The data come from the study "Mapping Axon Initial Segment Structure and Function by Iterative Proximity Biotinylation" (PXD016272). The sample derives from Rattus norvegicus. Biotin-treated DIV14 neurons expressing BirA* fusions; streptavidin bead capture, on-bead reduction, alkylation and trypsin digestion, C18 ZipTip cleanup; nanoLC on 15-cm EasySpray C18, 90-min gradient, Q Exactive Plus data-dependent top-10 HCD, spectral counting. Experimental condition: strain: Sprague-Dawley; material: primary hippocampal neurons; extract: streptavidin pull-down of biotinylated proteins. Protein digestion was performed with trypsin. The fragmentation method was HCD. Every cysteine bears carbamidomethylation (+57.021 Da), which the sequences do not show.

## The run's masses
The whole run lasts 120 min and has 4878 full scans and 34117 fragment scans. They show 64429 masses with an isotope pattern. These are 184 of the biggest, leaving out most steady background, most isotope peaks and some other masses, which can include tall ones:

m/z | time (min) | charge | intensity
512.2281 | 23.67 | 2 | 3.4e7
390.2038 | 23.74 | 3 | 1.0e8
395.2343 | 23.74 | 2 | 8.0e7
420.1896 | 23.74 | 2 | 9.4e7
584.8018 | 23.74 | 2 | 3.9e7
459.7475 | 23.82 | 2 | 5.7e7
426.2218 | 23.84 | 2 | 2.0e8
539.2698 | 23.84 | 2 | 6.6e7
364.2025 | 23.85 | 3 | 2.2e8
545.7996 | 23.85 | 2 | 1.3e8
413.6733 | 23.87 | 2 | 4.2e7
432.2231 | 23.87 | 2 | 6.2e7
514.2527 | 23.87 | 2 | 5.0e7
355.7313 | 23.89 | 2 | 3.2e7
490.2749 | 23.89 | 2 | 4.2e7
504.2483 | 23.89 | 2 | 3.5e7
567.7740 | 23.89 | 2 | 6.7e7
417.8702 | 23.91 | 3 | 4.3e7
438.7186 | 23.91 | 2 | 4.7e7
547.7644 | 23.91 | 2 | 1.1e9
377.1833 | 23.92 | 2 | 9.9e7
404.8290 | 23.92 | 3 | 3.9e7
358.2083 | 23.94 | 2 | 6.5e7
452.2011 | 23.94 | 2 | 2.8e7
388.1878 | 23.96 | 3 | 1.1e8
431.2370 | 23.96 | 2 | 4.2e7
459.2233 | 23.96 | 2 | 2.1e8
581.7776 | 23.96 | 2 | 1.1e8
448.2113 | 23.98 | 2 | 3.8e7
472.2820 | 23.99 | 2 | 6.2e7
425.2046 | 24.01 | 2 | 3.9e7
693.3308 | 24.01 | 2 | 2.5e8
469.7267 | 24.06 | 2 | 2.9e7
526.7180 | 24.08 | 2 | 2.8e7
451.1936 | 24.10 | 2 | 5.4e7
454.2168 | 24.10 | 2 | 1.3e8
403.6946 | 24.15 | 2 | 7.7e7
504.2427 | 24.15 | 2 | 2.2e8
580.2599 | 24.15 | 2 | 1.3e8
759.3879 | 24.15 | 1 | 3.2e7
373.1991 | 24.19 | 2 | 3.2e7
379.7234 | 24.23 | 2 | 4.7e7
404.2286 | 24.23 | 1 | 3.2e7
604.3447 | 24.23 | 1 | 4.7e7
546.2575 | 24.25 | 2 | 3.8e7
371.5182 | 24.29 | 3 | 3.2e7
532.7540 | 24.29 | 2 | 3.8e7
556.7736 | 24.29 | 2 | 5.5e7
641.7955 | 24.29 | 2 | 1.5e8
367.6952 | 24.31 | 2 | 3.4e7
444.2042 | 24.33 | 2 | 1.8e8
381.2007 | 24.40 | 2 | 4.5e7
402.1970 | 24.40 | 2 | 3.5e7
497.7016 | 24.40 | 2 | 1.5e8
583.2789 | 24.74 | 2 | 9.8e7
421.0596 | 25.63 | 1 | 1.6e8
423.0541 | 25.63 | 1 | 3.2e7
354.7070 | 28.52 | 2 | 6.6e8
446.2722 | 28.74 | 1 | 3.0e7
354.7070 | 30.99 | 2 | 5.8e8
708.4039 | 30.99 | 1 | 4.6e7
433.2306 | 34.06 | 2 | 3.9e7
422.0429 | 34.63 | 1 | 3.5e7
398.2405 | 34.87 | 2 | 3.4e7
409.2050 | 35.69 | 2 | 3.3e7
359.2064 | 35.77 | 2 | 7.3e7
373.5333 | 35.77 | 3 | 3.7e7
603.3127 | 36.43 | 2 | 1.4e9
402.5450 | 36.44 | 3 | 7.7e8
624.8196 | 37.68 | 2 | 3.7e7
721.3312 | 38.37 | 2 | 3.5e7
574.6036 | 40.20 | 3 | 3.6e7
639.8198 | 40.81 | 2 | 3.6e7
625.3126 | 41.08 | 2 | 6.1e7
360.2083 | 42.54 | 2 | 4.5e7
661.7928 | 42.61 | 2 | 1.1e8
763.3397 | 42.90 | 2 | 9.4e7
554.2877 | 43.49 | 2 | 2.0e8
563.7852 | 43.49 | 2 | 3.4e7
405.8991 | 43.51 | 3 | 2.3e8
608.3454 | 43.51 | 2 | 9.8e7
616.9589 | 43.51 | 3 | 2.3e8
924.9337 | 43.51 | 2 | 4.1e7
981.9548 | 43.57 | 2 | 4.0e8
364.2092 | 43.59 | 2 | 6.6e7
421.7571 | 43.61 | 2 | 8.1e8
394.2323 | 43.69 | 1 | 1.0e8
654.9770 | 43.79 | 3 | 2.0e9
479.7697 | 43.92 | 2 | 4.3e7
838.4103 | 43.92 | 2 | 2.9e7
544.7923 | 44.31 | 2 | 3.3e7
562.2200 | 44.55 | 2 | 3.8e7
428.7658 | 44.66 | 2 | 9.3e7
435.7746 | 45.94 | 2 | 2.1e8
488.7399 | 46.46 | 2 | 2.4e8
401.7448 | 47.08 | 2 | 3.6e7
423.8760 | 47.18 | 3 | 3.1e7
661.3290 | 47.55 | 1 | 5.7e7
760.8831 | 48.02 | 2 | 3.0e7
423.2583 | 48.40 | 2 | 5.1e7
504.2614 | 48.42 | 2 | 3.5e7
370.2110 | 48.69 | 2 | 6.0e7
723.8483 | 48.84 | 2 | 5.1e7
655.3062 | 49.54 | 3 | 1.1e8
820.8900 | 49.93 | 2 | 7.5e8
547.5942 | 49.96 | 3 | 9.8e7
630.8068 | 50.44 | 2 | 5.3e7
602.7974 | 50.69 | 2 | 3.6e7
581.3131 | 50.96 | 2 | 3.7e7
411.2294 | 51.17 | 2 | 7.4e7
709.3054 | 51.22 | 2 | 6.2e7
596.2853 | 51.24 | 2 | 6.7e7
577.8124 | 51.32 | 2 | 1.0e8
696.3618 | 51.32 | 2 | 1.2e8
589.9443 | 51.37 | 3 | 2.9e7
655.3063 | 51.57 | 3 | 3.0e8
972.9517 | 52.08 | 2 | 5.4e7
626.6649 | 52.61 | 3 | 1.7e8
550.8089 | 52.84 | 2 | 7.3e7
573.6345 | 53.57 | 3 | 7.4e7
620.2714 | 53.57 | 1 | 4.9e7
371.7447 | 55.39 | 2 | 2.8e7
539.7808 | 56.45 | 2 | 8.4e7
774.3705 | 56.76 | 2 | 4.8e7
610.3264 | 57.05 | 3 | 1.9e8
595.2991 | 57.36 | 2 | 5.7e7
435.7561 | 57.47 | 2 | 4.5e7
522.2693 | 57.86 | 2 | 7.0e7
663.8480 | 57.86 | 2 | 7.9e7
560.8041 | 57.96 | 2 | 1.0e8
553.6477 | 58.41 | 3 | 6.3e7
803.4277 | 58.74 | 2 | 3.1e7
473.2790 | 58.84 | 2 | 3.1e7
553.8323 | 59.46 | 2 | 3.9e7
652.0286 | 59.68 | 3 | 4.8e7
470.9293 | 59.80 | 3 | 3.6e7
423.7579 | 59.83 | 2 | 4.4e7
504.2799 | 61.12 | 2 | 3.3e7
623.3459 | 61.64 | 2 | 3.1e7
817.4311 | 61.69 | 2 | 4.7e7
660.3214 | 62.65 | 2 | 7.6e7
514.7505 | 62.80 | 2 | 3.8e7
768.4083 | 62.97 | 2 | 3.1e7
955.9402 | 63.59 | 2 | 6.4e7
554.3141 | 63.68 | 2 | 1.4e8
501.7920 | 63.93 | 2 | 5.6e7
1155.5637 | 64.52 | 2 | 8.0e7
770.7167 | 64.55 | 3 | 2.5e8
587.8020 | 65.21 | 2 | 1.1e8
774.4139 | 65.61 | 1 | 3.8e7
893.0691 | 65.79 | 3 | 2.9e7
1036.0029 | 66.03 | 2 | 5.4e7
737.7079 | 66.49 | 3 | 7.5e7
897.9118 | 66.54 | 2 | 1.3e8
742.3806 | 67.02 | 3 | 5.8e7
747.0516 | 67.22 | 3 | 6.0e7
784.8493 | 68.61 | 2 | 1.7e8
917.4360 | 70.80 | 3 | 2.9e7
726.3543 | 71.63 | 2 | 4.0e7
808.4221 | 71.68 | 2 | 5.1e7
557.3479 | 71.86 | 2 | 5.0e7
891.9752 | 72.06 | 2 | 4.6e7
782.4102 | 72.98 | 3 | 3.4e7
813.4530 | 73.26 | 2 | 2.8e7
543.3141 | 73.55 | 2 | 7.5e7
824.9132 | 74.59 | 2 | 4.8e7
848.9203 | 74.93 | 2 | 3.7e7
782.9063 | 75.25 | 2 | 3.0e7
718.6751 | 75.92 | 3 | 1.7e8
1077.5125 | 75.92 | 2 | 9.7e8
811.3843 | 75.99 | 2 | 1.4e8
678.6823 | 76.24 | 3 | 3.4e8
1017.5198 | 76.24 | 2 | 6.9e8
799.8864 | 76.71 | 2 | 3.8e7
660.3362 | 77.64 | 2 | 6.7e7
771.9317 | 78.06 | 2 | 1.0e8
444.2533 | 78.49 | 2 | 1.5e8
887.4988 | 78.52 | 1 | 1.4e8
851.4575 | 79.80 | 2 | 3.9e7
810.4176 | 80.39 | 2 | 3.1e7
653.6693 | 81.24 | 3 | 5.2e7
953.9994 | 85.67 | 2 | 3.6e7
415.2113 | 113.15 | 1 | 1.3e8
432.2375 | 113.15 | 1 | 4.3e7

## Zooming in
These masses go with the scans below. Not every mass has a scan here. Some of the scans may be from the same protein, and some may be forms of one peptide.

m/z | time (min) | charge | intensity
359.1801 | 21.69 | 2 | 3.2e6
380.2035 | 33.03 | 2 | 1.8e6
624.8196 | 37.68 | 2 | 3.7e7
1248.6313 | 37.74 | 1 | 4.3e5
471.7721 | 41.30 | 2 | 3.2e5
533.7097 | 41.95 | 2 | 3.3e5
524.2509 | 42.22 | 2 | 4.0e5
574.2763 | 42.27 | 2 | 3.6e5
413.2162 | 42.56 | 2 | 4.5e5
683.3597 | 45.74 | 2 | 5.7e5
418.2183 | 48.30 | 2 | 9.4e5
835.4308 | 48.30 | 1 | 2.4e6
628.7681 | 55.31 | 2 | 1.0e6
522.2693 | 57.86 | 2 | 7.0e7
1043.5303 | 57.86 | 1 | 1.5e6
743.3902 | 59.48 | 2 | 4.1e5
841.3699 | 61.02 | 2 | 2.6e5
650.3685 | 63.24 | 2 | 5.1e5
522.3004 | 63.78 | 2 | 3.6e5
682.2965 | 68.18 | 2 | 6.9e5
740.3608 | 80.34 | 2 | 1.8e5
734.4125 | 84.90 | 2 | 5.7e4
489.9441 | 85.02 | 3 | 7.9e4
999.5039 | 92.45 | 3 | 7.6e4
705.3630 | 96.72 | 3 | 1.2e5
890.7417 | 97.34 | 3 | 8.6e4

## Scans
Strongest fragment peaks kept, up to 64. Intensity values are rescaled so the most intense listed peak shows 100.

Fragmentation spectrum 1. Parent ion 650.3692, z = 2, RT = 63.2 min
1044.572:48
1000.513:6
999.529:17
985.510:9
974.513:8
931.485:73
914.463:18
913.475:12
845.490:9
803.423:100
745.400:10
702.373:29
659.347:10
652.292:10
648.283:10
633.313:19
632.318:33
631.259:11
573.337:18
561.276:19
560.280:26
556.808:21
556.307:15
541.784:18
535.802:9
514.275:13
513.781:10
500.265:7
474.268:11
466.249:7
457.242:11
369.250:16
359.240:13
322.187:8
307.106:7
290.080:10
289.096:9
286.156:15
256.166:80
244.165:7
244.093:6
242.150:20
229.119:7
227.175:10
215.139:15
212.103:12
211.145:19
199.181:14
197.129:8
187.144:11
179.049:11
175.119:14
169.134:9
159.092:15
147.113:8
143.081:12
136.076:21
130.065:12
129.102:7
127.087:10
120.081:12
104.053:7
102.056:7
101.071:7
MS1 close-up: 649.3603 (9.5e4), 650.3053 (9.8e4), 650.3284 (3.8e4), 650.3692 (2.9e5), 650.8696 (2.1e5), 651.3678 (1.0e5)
Ion assignments:
- y1 +R, 175.119
- y3 +AL, 359.240
- y4 +D, 474.268
- y5 +V, 573.337
- y6 +E, 702.373
- y7 +T, 803.423
- y8 +Q, 931.485
- y8++, 466.249
- y9 +L, 1044.572
- b2 +AA, 143.081
- b3 +I, 256.166
- b4 +L, 369.250
- y4-NH3, 457.242
- y5-NH3, 556.307
- y8-H2O, 913.475
- y8-NH3, 914.463
- y9-H2O++, 513.781
- y9-NH3++, 514.275
- IL-CO internal, 199.181
- IL internal, 227.175
- EV internal, 229.119
- LQ internal, 242.150
- imm Q, 101.071
- imm E, 102.056
Top hit: AAILQTEVDALR (99%)

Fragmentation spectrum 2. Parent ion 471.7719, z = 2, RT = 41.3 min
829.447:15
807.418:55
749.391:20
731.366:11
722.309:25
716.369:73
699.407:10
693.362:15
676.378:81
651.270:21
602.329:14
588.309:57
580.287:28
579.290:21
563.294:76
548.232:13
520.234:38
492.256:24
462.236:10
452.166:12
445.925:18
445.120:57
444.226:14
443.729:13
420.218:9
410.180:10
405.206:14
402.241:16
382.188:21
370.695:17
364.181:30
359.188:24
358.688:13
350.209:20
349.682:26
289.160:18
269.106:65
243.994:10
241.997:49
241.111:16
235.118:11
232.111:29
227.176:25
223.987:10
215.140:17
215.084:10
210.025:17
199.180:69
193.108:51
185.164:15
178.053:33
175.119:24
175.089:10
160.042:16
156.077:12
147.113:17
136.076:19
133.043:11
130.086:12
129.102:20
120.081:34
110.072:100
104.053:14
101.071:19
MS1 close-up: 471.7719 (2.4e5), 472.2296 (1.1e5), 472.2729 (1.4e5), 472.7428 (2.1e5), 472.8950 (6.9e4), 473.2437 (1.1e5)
Ion assignments:
- y1 +R, 175.119
- y3 +GG, 289.160
- y4 +L, 402.241
- y6 +GE, 588.309
- y7 +Q, 716.369
- y7++, 358.688
- y8 +L, 829.447
- b2 +IL, 227.176
- y7-H2O++, 349.682
- a2, 199.180
- imm Q, 101.071
Top hit: ILQGELGGR (99%)
Probable second peptide in the scan: ASHNIGIAMDTER, 3+, precursor 472.23. Ions: y3 405.206, b4 410.180, y4 520.234, b6 580.287, b7 693.362, y6 722.309

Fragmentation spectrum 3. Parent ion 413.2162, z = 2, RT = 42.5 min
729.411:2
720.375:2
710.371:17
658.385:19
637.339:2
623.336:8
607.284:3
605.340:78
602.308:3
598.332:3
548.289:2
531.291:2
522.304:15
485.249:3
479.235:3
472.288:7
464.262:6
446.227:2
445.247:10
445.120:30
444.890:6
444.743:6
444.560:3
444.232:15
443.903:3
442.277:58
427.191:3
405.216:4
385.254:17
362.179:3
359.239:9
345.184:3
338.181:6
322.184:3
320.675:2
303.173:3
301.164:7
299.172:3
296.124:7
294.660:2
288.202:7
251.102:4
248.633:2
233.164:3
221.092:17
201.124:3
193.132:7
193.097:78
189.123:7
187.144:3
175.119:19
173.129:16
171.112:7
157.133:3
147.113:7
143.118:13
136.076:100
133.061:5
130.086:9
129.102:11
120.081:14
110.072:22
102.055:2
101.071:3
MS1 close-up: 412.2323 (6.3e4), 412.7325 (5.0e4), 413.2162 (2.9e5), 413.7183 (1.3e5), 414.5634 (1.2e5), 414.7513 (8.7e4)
Ion assignments:
- y1 +R, 175.119
- y2 +L, 288.202
- y3 +P, 385.254
- y4 +G, 442.277
- y5 +Y, 605.340
- y5++, 303.173
- b2 +GY, 221.092
- y5-NH3++, 294.660
- a2, 193.097
- imm Y, 136.076
Top hit: GYYGPLR (98%)

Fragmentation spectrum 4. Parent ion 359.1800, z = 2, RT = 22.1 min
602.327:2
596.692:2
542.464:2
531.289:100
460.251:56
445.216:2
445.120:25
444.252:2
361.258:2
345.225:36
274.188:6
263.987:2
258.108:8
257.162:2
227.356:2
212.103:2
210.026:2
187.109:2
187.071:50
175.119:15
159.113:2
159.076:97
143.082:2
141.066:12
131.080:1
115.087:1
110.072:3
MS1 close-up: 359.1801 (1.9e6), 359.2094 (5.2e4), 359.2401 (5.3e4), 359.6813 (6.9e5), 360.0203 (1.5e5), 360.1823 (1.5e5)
Ion assignments:
- y1 +R, 175.119
- y2 +V, 274.188
- y3 +A, 345.225
- y4 +D, 460.251
- y5 +A, 531.289
- y6 +A, 602.327
- b2 +DA, 187.071
- b3 +A, 258.108
- y2-NH3, 257.162
- a2, 159.076
- AA-CO internal, 115.087
- AA internal, 143.082
Top hit: DAADAVR (99%)

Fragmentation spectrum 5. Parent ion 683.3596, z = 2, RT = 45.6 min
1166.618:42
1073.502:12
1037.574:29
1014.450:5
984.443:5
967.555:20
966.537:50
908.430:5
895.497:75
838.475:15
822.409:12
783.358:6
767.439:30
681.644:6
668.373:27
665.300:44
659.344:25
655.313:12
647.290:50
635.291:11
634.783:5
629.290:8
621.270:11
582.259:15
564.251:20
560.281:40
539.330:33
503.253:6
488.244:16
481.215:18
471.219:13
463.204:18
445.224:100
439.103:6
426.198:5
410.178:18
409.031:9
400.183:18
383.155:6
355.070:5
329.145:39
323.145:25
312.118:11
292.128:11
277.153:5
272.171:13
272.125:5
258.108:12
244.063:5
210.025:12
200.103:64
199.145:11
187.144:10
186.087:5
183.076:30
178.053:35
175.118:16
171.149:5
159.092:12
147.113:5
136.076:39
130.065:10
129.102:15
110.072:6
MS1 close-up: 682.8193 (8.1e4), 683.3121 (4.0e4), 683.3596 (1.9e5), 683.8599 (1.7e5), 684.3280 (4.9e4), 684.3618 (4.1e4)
Ion assignments:
- y1 +R, 175.118
- y2 +P, 272.171
- y5 +GPL, 539.330
- y6 +E, 668.373
- y7 +V, 767.439
- y8 +A, 838.475
- y9 +G, 895.497
- y10 +A, 966.537
- y11 +A, 1037.574
- y12 +E, 1166.618
- b2 +AQ, 200.103
- b3 +E, 329.145
- b4 +A, 400.183
- b5 +A, 471.219
- b2-NH3, 183.076
- b3-NH3, 312.118
- b4-NH3, 383.155
- QE internal, 258.108
- EAA internal, 272.125
Top hit: AQEAAGAVEGPLPR (99%)

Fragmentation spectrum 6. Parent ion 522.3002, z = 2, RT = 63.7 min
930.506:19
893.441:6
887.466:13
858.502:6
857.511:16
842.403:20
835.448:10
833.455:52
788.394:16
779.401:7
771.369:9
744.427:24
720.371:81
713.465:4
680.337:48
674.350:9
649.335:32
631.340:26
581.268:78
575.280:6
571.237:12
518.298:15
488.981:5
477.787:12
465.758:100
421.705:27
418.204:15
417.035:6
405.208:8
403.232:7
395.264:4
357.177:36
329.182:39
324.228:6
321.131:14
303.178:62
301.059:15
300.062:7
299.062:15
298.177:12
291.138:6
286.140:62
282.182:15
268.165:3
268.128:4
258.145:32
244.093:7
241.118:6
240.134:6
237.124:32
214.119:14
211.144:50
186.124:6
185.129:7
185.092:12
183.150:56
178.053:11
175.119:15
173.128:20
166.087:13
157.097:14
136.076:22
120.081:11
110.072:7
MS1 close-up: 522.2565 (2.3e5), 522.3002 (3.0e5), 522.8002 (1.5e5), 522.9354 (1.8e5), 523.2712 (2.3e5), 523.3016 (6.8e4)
Ion assignments:
- y1 +R, 175.119
- y3 +TE, 405.208
- y4 +L, 518.298
- y5 +M, 649.335
- y6 +A, 720.371
- y7 +L, 833.455
- y8 +P, 930.506
- y8++, 465.758
- b2 +LP, 211.144
- b3 +L, 324.228
- b4 +A, 395.264
- a2, 183.150
- PLA internal, 282.182
Top hit: LPLAMLTER (99%)

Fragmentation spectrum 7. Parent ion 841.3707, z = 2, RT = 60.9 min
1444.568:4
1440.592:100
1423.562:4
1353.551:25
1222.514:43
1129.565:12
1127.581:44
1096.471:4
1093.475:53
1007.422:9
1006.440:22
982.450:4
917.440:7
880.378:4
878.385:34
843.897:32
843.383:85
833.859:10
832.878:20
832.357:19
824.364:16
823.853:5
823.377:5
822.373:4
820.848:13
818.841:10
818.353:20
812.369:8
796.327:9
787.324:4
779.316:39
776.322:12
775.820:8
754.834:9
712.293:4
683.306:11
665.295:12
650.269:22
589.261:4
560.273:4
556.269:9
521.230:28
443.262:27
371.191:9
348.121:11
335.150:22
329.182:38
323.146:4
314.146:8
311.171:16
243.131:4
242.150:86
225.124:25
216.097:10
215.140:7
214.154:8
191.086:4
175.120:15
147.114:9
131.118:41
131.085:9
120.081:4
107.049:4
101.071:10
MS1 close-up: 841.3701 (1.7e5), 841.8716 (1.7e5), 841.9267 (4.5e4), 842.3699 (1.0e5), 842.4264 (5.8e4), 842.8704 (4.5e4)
Ion assignments:
- y1 +R, 175.120
- y2 +C, 335.150
- y3 +W, 521.230
- y4 +E, 650.269
- y5 +E, 779.316
- y6 +V, 878.385
- y7 +Q, 1006.440
- y8 +S, 1093.475
- y9 +E, 1222.514
- y10 +M, 1353.551
- y11 +S, 1440.592
- b2 +LQ, 242.150
- b3 +S, 329.182
- b5 +ME, 589.261
- y11-NH3, 1423.562
- y11-NH3++, 712.293
- y12-H2O++, 775.820
- y12-NH3++, 776.322
- b2-NH3, 225.124
- b3-H2O, 311.171
- b7-NH3, 787.324
- a2, 214.154
- precursor-H2O++, 832.357
- QS internal, 216.097
- SME internal, 348.121
- imm Q, 101.071
Top hit: LQSMESQVEEWCR (99%)

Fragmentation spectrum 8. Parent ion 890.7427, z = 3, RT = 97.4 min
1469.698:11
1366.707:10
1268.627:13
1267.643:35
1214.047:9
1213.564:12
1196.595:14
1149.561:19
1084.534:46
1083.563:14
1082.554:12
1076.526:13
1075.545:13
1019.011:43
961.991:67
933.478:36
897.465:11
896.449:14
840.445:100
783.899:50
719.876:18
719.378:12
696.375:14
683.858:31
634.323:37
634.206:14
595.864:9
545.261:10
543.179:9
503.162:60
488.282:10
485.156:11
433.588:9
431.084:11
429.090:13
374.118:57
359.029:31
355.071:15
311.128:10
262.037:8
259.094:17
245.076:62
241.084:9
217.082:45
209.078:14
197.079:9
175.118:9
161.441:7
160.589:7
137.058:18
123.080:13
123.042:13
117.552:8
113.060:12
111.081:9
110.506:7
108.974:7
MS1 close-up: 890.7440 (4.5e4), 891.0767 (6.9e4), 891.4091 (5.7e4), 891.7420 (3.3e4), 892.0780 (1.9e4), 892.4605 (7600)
Ion assignments:
- y1 +R, 175.118
- y4 +EIA, 488.282
- y6 +HA, 696.375
- y8 +AE, 896.449
- y10 +SV, 1082.554
- y11 +N, 1196.595
- y12 +A, 1267.643
- y12++, 634.323
- y13 +V, 1366.707
- y13++, 683.858
- y14++ +A, 719.378
- y15++ +E, 783.899
- y16++ +L, 840.445
- y17++ +W, 933.478
- y18++ +G, 961.991
- y19++ +N, 1019.011
- y20++ +M, 1084.534
- y22++ +EE, 1213.564
- b2 +DE, 245.076
- b3 +E, 374.118
- b4 +E, 503.162
- b5 +M, 634.206
- y20-H2O++, 1075.545
- b4-H2O, 485.156
- a2, 217.082
- EE-H2O internal, 241.084
- EE internal, 259.094
- y14++ M+1, 719.876
- y10 M+1, 1083.563
Top hit: DEEEMNGWLEAVANSVAEHAEIAR (99%)

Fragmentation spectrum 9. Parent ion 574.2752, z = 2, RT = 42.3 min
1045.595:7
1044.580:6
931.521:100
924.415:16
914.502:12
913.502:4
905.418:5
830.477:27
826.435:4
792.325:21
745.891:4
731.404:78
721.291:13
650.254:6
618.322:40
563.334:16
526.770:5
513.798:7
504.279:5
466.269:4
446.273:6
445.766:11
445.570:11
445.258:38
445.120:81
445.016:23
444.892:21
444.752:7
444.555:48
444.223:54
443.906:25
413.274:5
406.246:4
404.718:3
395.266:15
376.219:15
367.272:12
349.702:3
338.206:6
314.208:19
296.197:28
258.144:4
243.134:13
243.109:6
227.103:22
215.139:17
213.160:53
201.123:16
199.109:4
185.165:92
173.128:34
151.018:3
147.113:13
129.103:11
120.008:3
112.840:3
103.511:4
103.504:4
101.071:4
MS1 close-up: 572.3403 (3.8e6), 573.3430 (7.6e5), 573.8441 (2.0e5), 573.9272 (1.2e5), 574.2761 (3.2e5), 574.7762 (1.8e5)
Ion assignments:
- y5, 650.254
- y6 +A, 721.291
- y7 +A, 792.325
- y8 +L, 905.418
- b2 +EL, 243.134
- b3-H2O, 338.206
- a2, 215.139
Top hit: ELLAACEDAR (90%)

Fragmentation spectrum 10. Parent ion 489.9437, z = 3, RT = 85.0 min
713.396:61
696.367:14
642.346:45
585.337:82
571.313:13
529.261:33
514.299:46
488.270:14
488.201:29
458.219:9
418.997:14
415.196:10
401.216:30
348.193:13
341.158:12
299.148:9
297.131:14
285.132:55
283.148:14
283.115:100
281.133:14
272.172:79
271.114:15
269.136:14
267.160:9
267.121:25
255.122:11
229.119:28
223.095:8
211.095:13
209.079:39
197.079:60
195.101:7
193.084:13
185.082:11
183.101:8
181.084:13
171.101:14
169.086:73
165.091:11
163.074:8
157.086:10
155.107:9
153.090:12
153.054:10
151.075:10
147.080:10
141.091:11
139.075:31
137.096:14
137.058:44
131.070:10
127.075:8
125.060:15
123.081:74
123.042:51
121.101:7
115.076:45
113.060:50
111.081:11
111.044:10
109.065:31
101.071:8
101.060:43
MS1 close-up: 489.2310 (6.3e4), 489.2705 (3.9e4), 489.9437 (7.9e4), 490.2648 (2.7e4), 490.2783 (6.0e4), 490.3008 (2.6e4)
Ion assignments:
- y2 +PR, 272.172
- y3 +E, 401.216
- y4 +L, 514.299
- y5 +A, 585.337
- y6 +Q, 713.396
- b6, 571.313
- b7 +A, 642.346
- y6-NH3, 696.367
- y6-H2O++, 348.193
- imm Q, 101.071
Top hit: LSGLEAALQALEPR (99%)

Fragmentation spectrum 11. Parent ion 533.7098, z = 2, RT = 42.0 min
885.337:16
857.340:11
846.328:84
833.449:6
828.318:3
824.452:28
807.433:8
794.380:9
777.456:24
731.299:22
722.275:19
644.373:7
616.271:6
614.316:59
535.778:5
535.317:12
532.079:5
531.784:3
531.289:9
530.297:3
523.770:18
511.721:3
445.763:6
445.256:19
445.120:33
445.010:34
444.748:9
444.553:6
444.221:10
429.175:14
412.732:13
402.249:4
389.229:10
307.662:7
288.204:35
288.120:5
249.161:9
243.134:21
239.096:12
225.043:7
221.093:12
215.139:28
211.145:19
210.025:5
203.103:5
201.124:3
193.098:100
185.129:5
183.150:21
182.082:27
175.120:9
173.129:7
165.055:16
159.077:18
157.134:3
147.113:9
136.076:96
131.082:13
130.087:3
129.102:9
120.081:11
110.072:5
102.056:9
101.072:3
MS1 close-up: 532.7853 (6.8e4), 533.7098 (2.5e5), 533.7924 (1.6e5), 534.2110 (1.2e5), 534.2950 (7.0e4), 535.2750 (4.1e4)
Ion assignments:
- y1 +Y, 182.082
- y4 +RDY, 616.271
- y5 +D, 731.299
- y6 +D, 846.328
- b2 +GY, 221.093
- b6, 722.275
- b7 +Y, 885.337
- y6-H2O, 828.318
- a2, 193.098
- a7, 857.340
- imm Y, 136.076
Top hit: GYDDRDYY (99%)

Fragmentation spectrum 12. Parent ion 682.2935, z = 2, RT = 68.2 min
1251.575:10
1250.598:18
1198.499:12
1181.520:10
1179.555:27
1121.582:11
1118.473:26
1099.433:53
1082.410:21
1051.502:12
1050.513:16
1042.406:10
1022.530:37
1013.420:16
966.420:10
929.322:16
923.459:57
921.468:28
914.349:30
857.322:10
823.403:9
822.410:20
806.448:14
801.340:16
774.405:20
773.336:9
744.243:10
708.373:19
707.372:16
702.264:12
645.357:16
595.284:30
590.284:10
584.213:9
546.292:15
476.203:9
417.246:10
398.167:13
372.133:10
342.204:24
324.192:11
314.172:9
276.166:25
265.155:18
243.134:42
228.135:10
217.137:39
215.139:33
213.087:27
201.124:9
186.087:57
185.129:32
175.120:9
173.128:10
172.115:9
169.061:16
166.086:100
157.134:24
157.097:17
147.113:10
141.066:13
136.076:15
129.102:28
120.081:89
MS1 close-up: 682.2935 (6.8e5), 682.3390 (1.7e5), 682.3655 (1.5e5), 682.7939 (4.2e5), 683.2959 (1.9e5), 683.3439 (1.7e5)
Ion assignments:
- y1 +F, 166.086
- y2 +V, 265.155
- y5 +CLG, 595.284
- y8 +PNC, 966.420
- b2 +AN, 186.087
- b4 +PD, 398.167
- b8, 929.322
- b9 +L, 1042.406
- b10 +G, 1099.433
- b11 +V, 1198.499
- b2-NH3, 169.061
- b10-NH3, 1082.410
- PNC internal, 372.133
- PDPNC internal, 584.213
- PDPNCC internal, 744.243
- imm F, 120.081
Top hit: ANPDPNCCLGVF (99%)

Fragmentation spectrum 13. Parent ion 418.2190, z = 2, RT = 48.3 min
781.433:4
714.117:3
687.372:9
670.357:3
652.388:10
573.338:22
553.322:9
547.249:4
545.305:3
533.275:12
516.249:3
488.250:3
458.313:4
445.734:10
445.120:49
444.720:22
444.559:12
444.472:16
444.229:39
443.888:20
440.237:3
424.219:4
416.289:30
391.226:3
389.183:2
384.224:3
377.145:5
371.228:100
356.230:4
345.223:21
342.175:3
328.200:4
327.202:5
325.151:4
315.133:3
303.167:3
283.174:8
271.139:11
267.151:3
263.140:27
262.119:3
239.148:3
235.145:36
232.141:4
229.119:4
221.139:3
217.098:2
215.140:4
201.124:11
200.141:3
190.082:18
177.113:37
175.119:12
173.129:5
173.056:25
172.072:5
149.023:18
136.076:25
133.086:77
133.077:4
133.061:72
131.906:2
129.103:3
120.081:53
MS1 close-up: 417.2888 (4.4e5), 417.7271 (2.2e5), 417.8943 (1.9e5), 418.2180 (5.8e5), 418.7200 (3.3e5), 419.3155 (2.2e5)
Ion assignments:
- y1 +N, 133.061
- y2 +G, 190.082
- y3 +L, 303.167
- b2 +VY, 263.140
- b5 +VGN, 533.275
- y2-H2O, 172.072
- y2-NH3, 173.056
- b5-NH3, 516.249
- a2, 235.145
- VGN internal, 271.139
- VGNL internal, 384.224
- imm Y, 136.076
Top hit: VYVGNLGN (95%)

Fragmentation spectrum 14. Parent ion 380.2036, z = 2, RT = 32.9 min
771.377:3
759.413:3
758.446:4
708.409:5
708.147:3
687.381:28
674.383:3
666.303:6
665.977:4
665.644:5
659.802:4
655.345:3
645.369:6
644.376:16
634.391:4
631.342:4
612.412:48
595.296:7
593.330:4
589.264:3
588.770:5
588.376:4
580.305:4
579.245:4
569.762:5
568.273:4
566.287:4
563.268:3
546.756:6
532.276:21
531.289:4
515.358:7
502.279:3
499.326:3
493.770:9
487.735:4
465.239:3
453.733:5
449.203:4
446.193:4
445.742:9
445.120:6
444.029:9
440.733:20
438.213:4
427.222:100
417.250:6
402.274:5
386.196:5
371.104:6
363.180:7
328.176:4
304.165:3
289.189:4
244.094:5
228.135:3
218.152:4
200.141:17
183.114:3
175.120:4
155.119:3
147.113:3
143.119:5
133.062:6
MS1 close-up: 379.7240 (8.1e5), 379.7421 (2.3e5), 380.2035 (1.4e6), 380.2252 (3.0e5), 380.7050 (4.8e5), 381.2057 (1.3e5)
Ion assignments:
- y1 +R, 175.120
- y2 +E, 304.165
- y3 +I, 417.250
- y4 +D, 532.276
- y5 +I, 645.369
- b3 +GGI, 228.135
- a3, 200.141
Top hit: GGIDIER (45%); else GGIDLER (45%)

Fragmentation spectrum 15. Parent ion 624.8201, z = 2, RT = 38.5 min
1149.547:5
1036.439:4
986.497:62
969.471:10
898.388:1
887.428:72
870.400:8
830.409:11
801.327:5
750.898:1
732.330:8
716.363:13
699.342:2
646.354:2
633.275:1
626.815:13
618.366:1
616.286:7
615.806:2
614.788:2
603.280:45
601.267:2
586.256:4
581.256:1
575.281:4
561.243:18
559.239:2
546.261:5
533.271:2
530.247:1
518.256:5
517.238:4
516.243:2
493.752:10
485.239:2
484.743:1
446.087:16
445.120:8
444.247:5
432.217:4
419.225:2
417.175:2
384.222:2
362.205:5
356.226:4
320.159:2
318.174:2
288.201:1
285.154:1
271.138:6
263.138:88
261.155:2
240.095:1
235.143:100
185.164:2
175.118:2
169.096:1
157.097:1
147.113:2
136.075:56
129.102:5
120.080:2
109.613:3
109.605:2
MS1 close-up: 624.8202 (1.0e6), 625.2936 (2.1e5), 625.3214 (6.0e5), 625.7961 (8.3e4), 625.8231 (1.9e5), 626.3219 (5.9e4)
Compared with scan 13, the neutral mass is about 413.20 Da heavier. The peaks in common include scan 13's b2 and b5. Moved by the same mass: that scan's y1 to 546.261 (y5 here), y2 to 603.280 (y6 here), y3 to 716.363 (y7 here).
Ion assignments:
- y1 +K, 147.113
- y2 +N, 261.155
- y3 +G, 318.174
- y4 +N, 432.217
- y5 +N, 546.261
- y6 +G, 603.280
- y7 +L, 716.363
- y8 +N, 830.409
- y9 +G, 887.428
- y10 +V, 986.497
- y10++, 493.752
- y11 +Y, 1149.547
- y11++, 575.281
- b2 +VY, 263.138
- b3 +V, 362.205
- b4 +G, 419.225
- b5 +N, 533.271
- b6 +L, 646.354
- y1-H2O, 129.102
- y6-NH3, 586.256
- y7-NH3, 699.342
- y9-NH3, 870.400
- y10-NH3, 969.471
- y10-NH3++, 485.239
- b5-NH3, 516.243
- a2, 235.143
- precursor-H2O++, 615.806
- VG internal, 157.097
- VGN internal, 271.138
- GNL internal, 285.154
- YVG internal, 320.159
- VGNL internal, 384.222
- imm Y, 136.075
Top hit: VYVGNLGNNGNK (99%)

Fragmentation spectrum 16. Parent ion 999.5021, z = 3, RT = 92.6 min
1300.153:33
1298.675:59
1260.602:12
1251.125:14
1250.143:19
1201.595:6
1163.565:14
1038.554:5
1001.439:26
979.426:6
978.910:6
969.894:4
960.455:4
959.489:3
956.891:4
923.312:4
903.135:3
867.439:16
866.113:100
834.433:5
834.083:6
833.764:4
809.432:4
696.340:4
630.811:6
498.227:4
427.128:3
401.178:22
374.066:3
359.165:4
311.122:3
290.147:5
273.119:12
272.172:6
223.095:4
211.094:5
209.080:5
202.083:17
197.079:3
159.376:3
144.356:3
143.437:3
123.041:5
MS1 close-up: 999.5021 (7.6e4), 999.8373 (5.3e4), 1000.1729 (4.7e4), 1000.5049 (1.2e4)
Ion assignments:
- y2 +PR, 272.172
- y6, 696.340
- y7 +I, 809.432
- y22++, 1201.595
- y23++ +P, 1250.143
- y24++ +P, 1298.675
- b2 +NS, 202.083
- b3 +A, 273.119
- b4 +Q, 401.178
- b5 +P, 498.227
Top hit: NSAQPPPESGDLPTIEEALQIIHSAEPR (90%)

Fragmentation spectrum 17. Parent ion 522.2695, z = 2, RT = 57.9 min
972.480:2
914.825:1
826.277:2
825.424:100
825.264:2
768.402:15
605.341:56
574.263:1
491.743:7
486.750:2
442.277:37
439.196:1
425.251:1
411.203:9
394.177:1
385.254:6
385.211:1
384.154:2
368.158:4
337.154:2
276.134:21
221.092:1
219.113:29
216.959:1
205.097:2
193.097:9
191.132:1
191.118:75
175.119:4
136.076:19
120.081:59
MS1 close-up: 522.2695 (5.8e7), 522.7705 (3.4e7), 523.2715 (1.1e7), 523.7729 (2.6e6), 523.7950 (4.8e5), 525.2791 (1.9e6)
Relative to scan 3, this peptide measures about 218.11 Da heavier. Shared peaks include scan 3's y1, y3, y4 and y5. Shifted by that mass: scan 3's b2 to 439.196 (b4 here).
Ion assignments:
- y1 +R, 175.119
- y3 +PL, 385.254
- y4 +G, 442.277
- y5 +Y, 605.341
- y6 +Y, 768.402
- y7 +G, 825.424
- y8++ +F, 486.750
- b2 +AF, 219.113
- b3 +G, 276.134
- b4 +Y, 439.196
- y4-NH3, 425.251
- a2, 191.118
- a4, 411.203
- GY-CO internal, 193.097
- FG internal, 205.097
- GY internal, 221.092
- FGY internal, 368.158
- GYY internal, 384.154
- imm F, 120.081
- imm Y, 136.076
Top hit: AFGYYGPLR (99%)

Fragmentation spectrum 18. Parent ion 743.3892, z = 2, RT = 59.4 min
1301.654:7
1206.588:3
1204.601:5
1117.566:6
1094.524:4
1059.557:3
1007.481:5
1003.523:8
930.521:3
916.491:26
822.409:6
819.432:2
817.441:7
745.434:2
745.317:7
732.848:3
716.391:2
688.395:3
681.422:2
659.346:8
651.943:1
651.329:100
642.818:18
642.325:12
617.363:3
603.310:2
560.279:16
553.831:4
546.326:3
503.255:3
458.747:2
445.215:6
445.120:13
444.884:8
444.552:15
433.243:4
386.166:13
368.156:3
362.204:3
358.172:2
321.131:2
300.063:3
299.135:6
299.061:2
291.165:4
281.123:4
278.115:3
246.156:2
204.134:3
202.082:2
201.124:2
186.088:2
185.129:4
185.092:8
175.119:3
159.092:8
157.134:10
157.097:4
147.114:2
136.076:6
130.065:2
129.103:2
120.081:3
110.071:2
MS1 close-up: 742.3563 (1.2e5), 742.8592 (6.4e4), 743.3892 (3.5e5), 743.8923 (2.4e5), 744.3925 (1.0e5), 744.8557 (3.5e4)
Ion assignments:
- y1 +K, 147.114
- y2 +G, 204.134
- y3 +S, 291.165
- y4 +A, 362.204
- y5 +A, 433.243
- y6 +L, 546.326
- y7 +A, 617.363
- y8 +A, 688.395
- y9 +M, 819.432
- y10 +P, 916.491
- y10++, 458.747
- y11 +S, 1003.523
- y12 +N, 1117.566
- y13 +S, 1204.601
- y14 +P, 1301.654
- y14++, 651.329
- b2 +AL, 185.129
- y1-H2O, 129.103
- y14-H2O++, 642.325
- y14-NH3++, 642.818
- a2, 157.134
- PS-CO internal, 157.097
- PS internal, 185.092
- SN internal, 202.082
- PSN-H2O internal, 281.123
- PSN internal, 299.135
- PSNS internal, 386.166
Top hit: ALPSNSPMAALAASGK (99%)

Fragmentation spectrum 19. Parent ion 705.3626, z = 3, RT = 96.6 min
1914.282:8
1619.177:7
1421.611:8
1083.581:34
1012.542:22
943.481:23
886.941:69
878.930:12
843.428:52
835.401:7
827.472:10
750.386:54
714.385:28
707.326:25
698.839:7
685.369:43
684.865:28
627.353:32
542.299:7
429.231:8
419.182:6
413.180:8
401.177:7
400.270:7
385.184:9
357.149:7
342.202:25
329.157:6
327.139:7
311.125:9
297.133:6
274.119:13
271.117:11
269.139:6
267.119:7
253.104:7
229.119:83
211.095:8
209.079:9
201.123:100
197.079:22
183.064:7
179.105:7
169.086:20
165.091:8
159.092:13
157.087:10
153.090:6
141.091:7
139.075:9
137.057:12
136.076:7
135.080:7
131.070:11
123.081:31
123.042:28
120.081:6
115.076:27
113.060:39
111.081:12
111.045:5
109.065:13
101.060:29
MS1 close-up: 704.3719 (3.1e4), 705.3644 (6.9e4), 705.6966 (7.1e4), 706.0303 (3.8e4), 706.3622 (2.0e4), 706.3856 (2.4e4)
Ion assignments:
- y3 +KPR, 400.270
- y7, 714.385
- y8 +I, 827.472
- y10 +GQ, 1012.542
- y11 +A, 1083.581
- y11++, 542.299
- y13++ +GI, 627.353
- y14++ +D, 684.865
- y15++ +M, 750.386
- y16++ +W, 843.428
- y17++ +S, 886.941
- y18++ +L, 943.481
- b2 +DL, 229.119
- b3 +L, 342.202
- b4 +S, 429.231
- a2, 201.123
- SW internal, 274.119
- imm W, 159.092
- y14++ M+1, 685.369
Top hit: DLLSWMDGIAGQIGAADKPR (99%)

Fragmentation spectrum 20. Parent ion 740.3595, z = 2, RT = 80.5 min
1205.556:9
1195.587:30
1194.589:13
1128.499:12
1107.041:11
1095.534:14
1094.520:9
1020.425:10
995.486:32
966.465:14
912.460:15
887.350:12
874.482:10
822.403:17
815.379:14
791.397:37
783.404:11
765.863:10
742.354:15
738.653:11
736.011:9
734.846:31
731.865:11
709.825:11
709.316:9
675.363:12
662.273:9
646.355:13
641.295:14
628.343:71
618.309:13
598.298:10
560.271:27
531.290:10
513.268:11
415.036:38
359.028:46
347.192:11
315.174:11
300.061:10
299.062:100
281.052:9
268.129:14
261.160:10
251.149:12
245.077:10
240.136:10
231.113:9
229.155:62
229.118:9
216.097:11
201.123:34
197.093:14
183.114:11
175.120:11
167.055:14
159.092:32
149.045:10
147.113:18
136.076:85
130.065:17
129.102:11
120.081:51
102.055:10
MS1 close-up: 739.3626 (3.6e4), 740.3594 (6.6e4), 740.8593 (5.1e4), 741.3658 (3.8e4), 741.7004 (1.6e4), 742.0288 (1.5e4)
Ion assignments:
- y1 +K, 147.113
- y3 +AE, 347.192
- y5 +WI, 646.355
- y6 +H, 783.404
- y7 +E, 912.460
- y8++ +L, 513.268
- b8, 1020.425
- y1-H2O, 129.102
- y5-H2O, 628.343
- a2, 183.114
- imm E, 102.055
- imm W, 159.092
Top hit: [Gln->pyro-Glu]-QVDELEHWIAEK (99%)

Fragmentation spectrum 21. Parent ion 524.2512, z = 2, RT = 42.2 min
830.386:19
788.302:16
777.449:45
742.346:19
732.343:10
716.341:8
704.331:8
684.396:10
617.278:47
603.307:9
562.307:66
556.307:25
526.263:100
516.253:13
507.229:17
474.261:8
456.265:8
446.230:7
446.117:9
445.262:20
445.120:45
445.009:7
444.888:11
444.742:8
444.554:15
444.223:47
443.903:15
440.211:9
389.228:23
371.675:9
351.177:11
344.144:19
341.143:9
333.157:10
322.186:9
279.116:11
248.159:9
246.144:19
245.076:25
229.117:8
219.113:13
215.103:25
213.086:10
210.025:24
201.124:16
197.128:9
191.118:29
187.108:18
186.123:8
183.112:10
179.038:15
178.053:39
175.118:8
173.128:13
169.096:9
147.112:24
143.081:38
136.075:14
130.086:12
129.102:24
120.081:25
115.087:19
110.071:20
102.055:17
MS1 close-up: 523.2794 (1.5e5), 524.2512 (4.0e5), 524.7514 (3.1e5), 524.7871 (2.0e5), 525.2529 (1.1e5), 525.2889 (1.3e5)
Ion assignments:
- y1 +K, 147.112
- b2 +ED, 245.076
- b6, 788.302
- y1-H2O, 129.102
- y1-NH3, 130.086
- a1, 102.055
Top hit: EDREEEIK (25%); else something else (75%)

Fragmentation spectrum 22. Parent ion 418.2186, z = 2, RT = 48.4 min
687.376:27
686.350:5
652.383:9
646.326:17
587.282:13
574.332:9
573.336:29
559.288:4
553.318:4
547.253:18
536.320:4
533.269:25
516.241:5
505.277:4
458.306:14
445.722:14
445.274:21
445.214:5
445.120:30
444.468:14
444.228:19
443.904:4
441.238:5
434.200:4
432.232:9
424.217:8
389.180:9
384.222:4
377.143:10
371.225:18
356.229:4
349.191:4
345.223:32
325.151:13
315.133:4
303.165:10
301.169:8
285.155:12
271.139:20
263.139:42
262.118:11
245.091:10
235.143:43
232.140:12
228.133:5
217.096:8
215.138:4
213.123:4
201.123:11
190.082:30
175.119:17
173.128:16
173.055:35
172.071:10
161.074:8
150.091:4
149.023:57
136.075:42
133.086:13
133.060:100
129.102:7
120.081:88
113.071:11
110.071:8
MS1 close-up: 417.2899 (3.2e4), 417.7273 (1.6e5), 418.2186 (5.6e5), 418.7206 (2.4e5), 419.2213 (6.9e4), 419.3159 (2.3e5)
Same precursor as scan 13 and at about the same time. Recurring here: that scan's b2, b5, y1, y2 and y3.
Ion assignments:
- y1 +N, 133.060
- y2 +G, 190.082
- y3 +L, 303.165
- b2 +VY, 263.139
- b5 +VGN, 533.269
- y2-H2O, 172.071
- y2-NH3, 173.055
- y3-H2O, 285.155
- b5-NH3, 516.241
- b7-NH3, 686.350
- a2, 235.143
- a5, 505.277
- VGN internal, 271.139
- VGNL internal, 384.222
- YVGN internal, 434.200
- imm Y, 136.075
Top hit: VYVGNLGN (95%)

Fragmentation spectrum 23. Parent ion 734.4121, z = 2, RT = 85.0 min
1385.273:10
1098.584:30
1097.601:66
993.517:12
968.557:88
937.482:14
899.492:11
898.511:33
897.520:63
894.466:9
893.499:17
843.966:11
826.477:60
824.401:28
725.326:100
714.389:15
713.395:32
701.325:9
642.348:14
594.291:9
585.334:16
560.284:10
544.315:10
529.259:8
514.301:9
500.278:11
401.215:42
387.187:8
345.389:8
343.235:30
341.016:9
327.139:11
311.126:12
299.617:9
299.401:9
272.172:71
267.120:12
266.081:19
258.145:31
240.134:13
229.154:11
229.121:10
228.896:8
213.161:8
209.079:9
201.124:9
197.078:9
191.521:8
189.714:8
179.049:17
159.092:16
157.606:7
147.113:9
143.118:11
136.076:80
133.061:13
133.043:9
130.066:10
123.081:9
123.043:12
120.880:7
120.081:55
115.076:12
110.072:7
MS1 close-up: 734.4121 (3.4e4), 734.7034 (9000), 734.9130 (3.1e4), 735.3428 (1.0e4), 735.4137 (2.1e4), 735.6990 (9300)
Same neutral mass as scan 10, at another charge and at about the same time. Shared peaks include that scan's b7, y2, y3, y4, y5 and y6.
Ion assignments:
- y2 +PR, 272.172
- y3 +E, 401.215
- y4 +L, 514.301
- y5 +A, 585.334
- y6 +Q, 713.395
- y7 +L, 826.477
- y8 +A, 897.520
- y9 +A, 968.557
- y10 +E, 1097.601
- b2 +LS, 201.124
- b3 +G, 258.145
- b5 +LE, 500.278
- b7 +AA, 642.348
- b3-H2O, 240.134
- SGLE internal, 387.187
Top hit: LSGLEAALQALEPR (99%)

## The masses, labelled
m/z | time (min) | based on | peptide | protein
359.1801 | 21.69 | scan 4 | DAADAVR | Srsf3
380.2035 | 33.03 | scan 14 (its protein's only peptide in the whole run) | GGIDIER (I or L uncertain) | Haspin (rests on one peptide)
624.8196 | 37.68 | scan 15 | VYVGNLGNNGNK | Srsf3
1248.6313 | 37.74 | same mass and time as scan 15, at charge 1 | VYVGNLGNNGNK | Srsf3
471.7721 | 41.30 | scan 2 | ILQGELGGR | Sptbn4
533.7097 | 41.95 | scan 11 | GYDDRDYY | Tra2b
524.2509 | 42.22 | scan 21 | EDREEEIK (only a guess) | Erc2, if the peptide is right
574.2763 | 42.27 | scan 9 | ELLAACEDAR | Sptbn4
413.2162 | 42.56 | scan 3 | GYYGPLR | Srsf3
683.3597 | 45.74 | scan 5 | AQEAAGAVEGPLPR | Sptbn4
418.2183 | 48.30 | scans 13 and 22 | VYVGNLGN | Srsf3
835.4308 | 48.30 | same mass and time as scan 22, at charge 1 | VYVGNLGN | Srsf3
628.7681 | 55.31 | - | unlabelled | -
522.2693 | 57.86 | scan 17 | AFGYYGPLR | Srsf3
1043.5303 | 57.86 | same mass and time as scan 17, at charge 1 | AFGYYGPLR | Srsf3
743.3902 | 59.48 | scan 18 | ALPSNSPMAALAASGK | Vapb
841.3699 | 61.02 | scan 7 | LQSMESQVEEWCR | Sptbn4
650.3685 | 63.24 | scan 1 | AAILQTEVDALR | Erc2 (or a close relative)
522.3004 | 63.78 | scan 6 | LPLAMLTER | Sptbn4
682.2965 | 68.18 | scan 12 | ANPDPNCCLGVF | Tra2b
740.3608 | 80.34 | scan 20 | [Gln->pyro-Glu]-QVDELEHWIAEK | Sptbn4
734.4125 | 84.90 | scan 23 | LSGLEAALQALEPR | Sptbn4
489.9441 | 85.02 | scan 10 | LSGLEAALQALEPR | Sptbn4
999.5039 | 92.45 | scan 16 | NSAQPPPESGDLPTIEEALQIIHSAEPR | Camsap3
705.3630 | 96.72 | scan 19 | DLLSWMDGIAGQIGAADKPR | Sptbn4
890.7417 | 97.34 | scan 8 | DEEEMNGWLEAVANSVAEHAEIAR | Sptbn4

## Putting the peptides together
- Scans 2, 5, 6, 7, 8, 9, 10, 19, 20 and 23: 9 peptides of Spectrin, beta, non-erythrocytic 4 (Sptbn4, A0A0G2K677). These scans cover residues 747-755, 1068-1081, 1151-1164, 1496-1508, 1579-1587, 1779-1790, 1970-1979, 1997-2016 and 2556-2579 of its 2609 residues.
- Scans 3, 4, 13, 15, 17 and 22: 5 peptides of Serine/arginine-rich splicing factor 3 (Srsf3, Q0ZFS8). These scans cover residues 12-23, 29-37 and 58-64 of its 164 residues.
- Scans 11 and 12: 2 peptides of Transformer-2 protein homolog beta (Tra2b, P62997). These scans cover residues 112-123 and 229-236 of its 288 residues.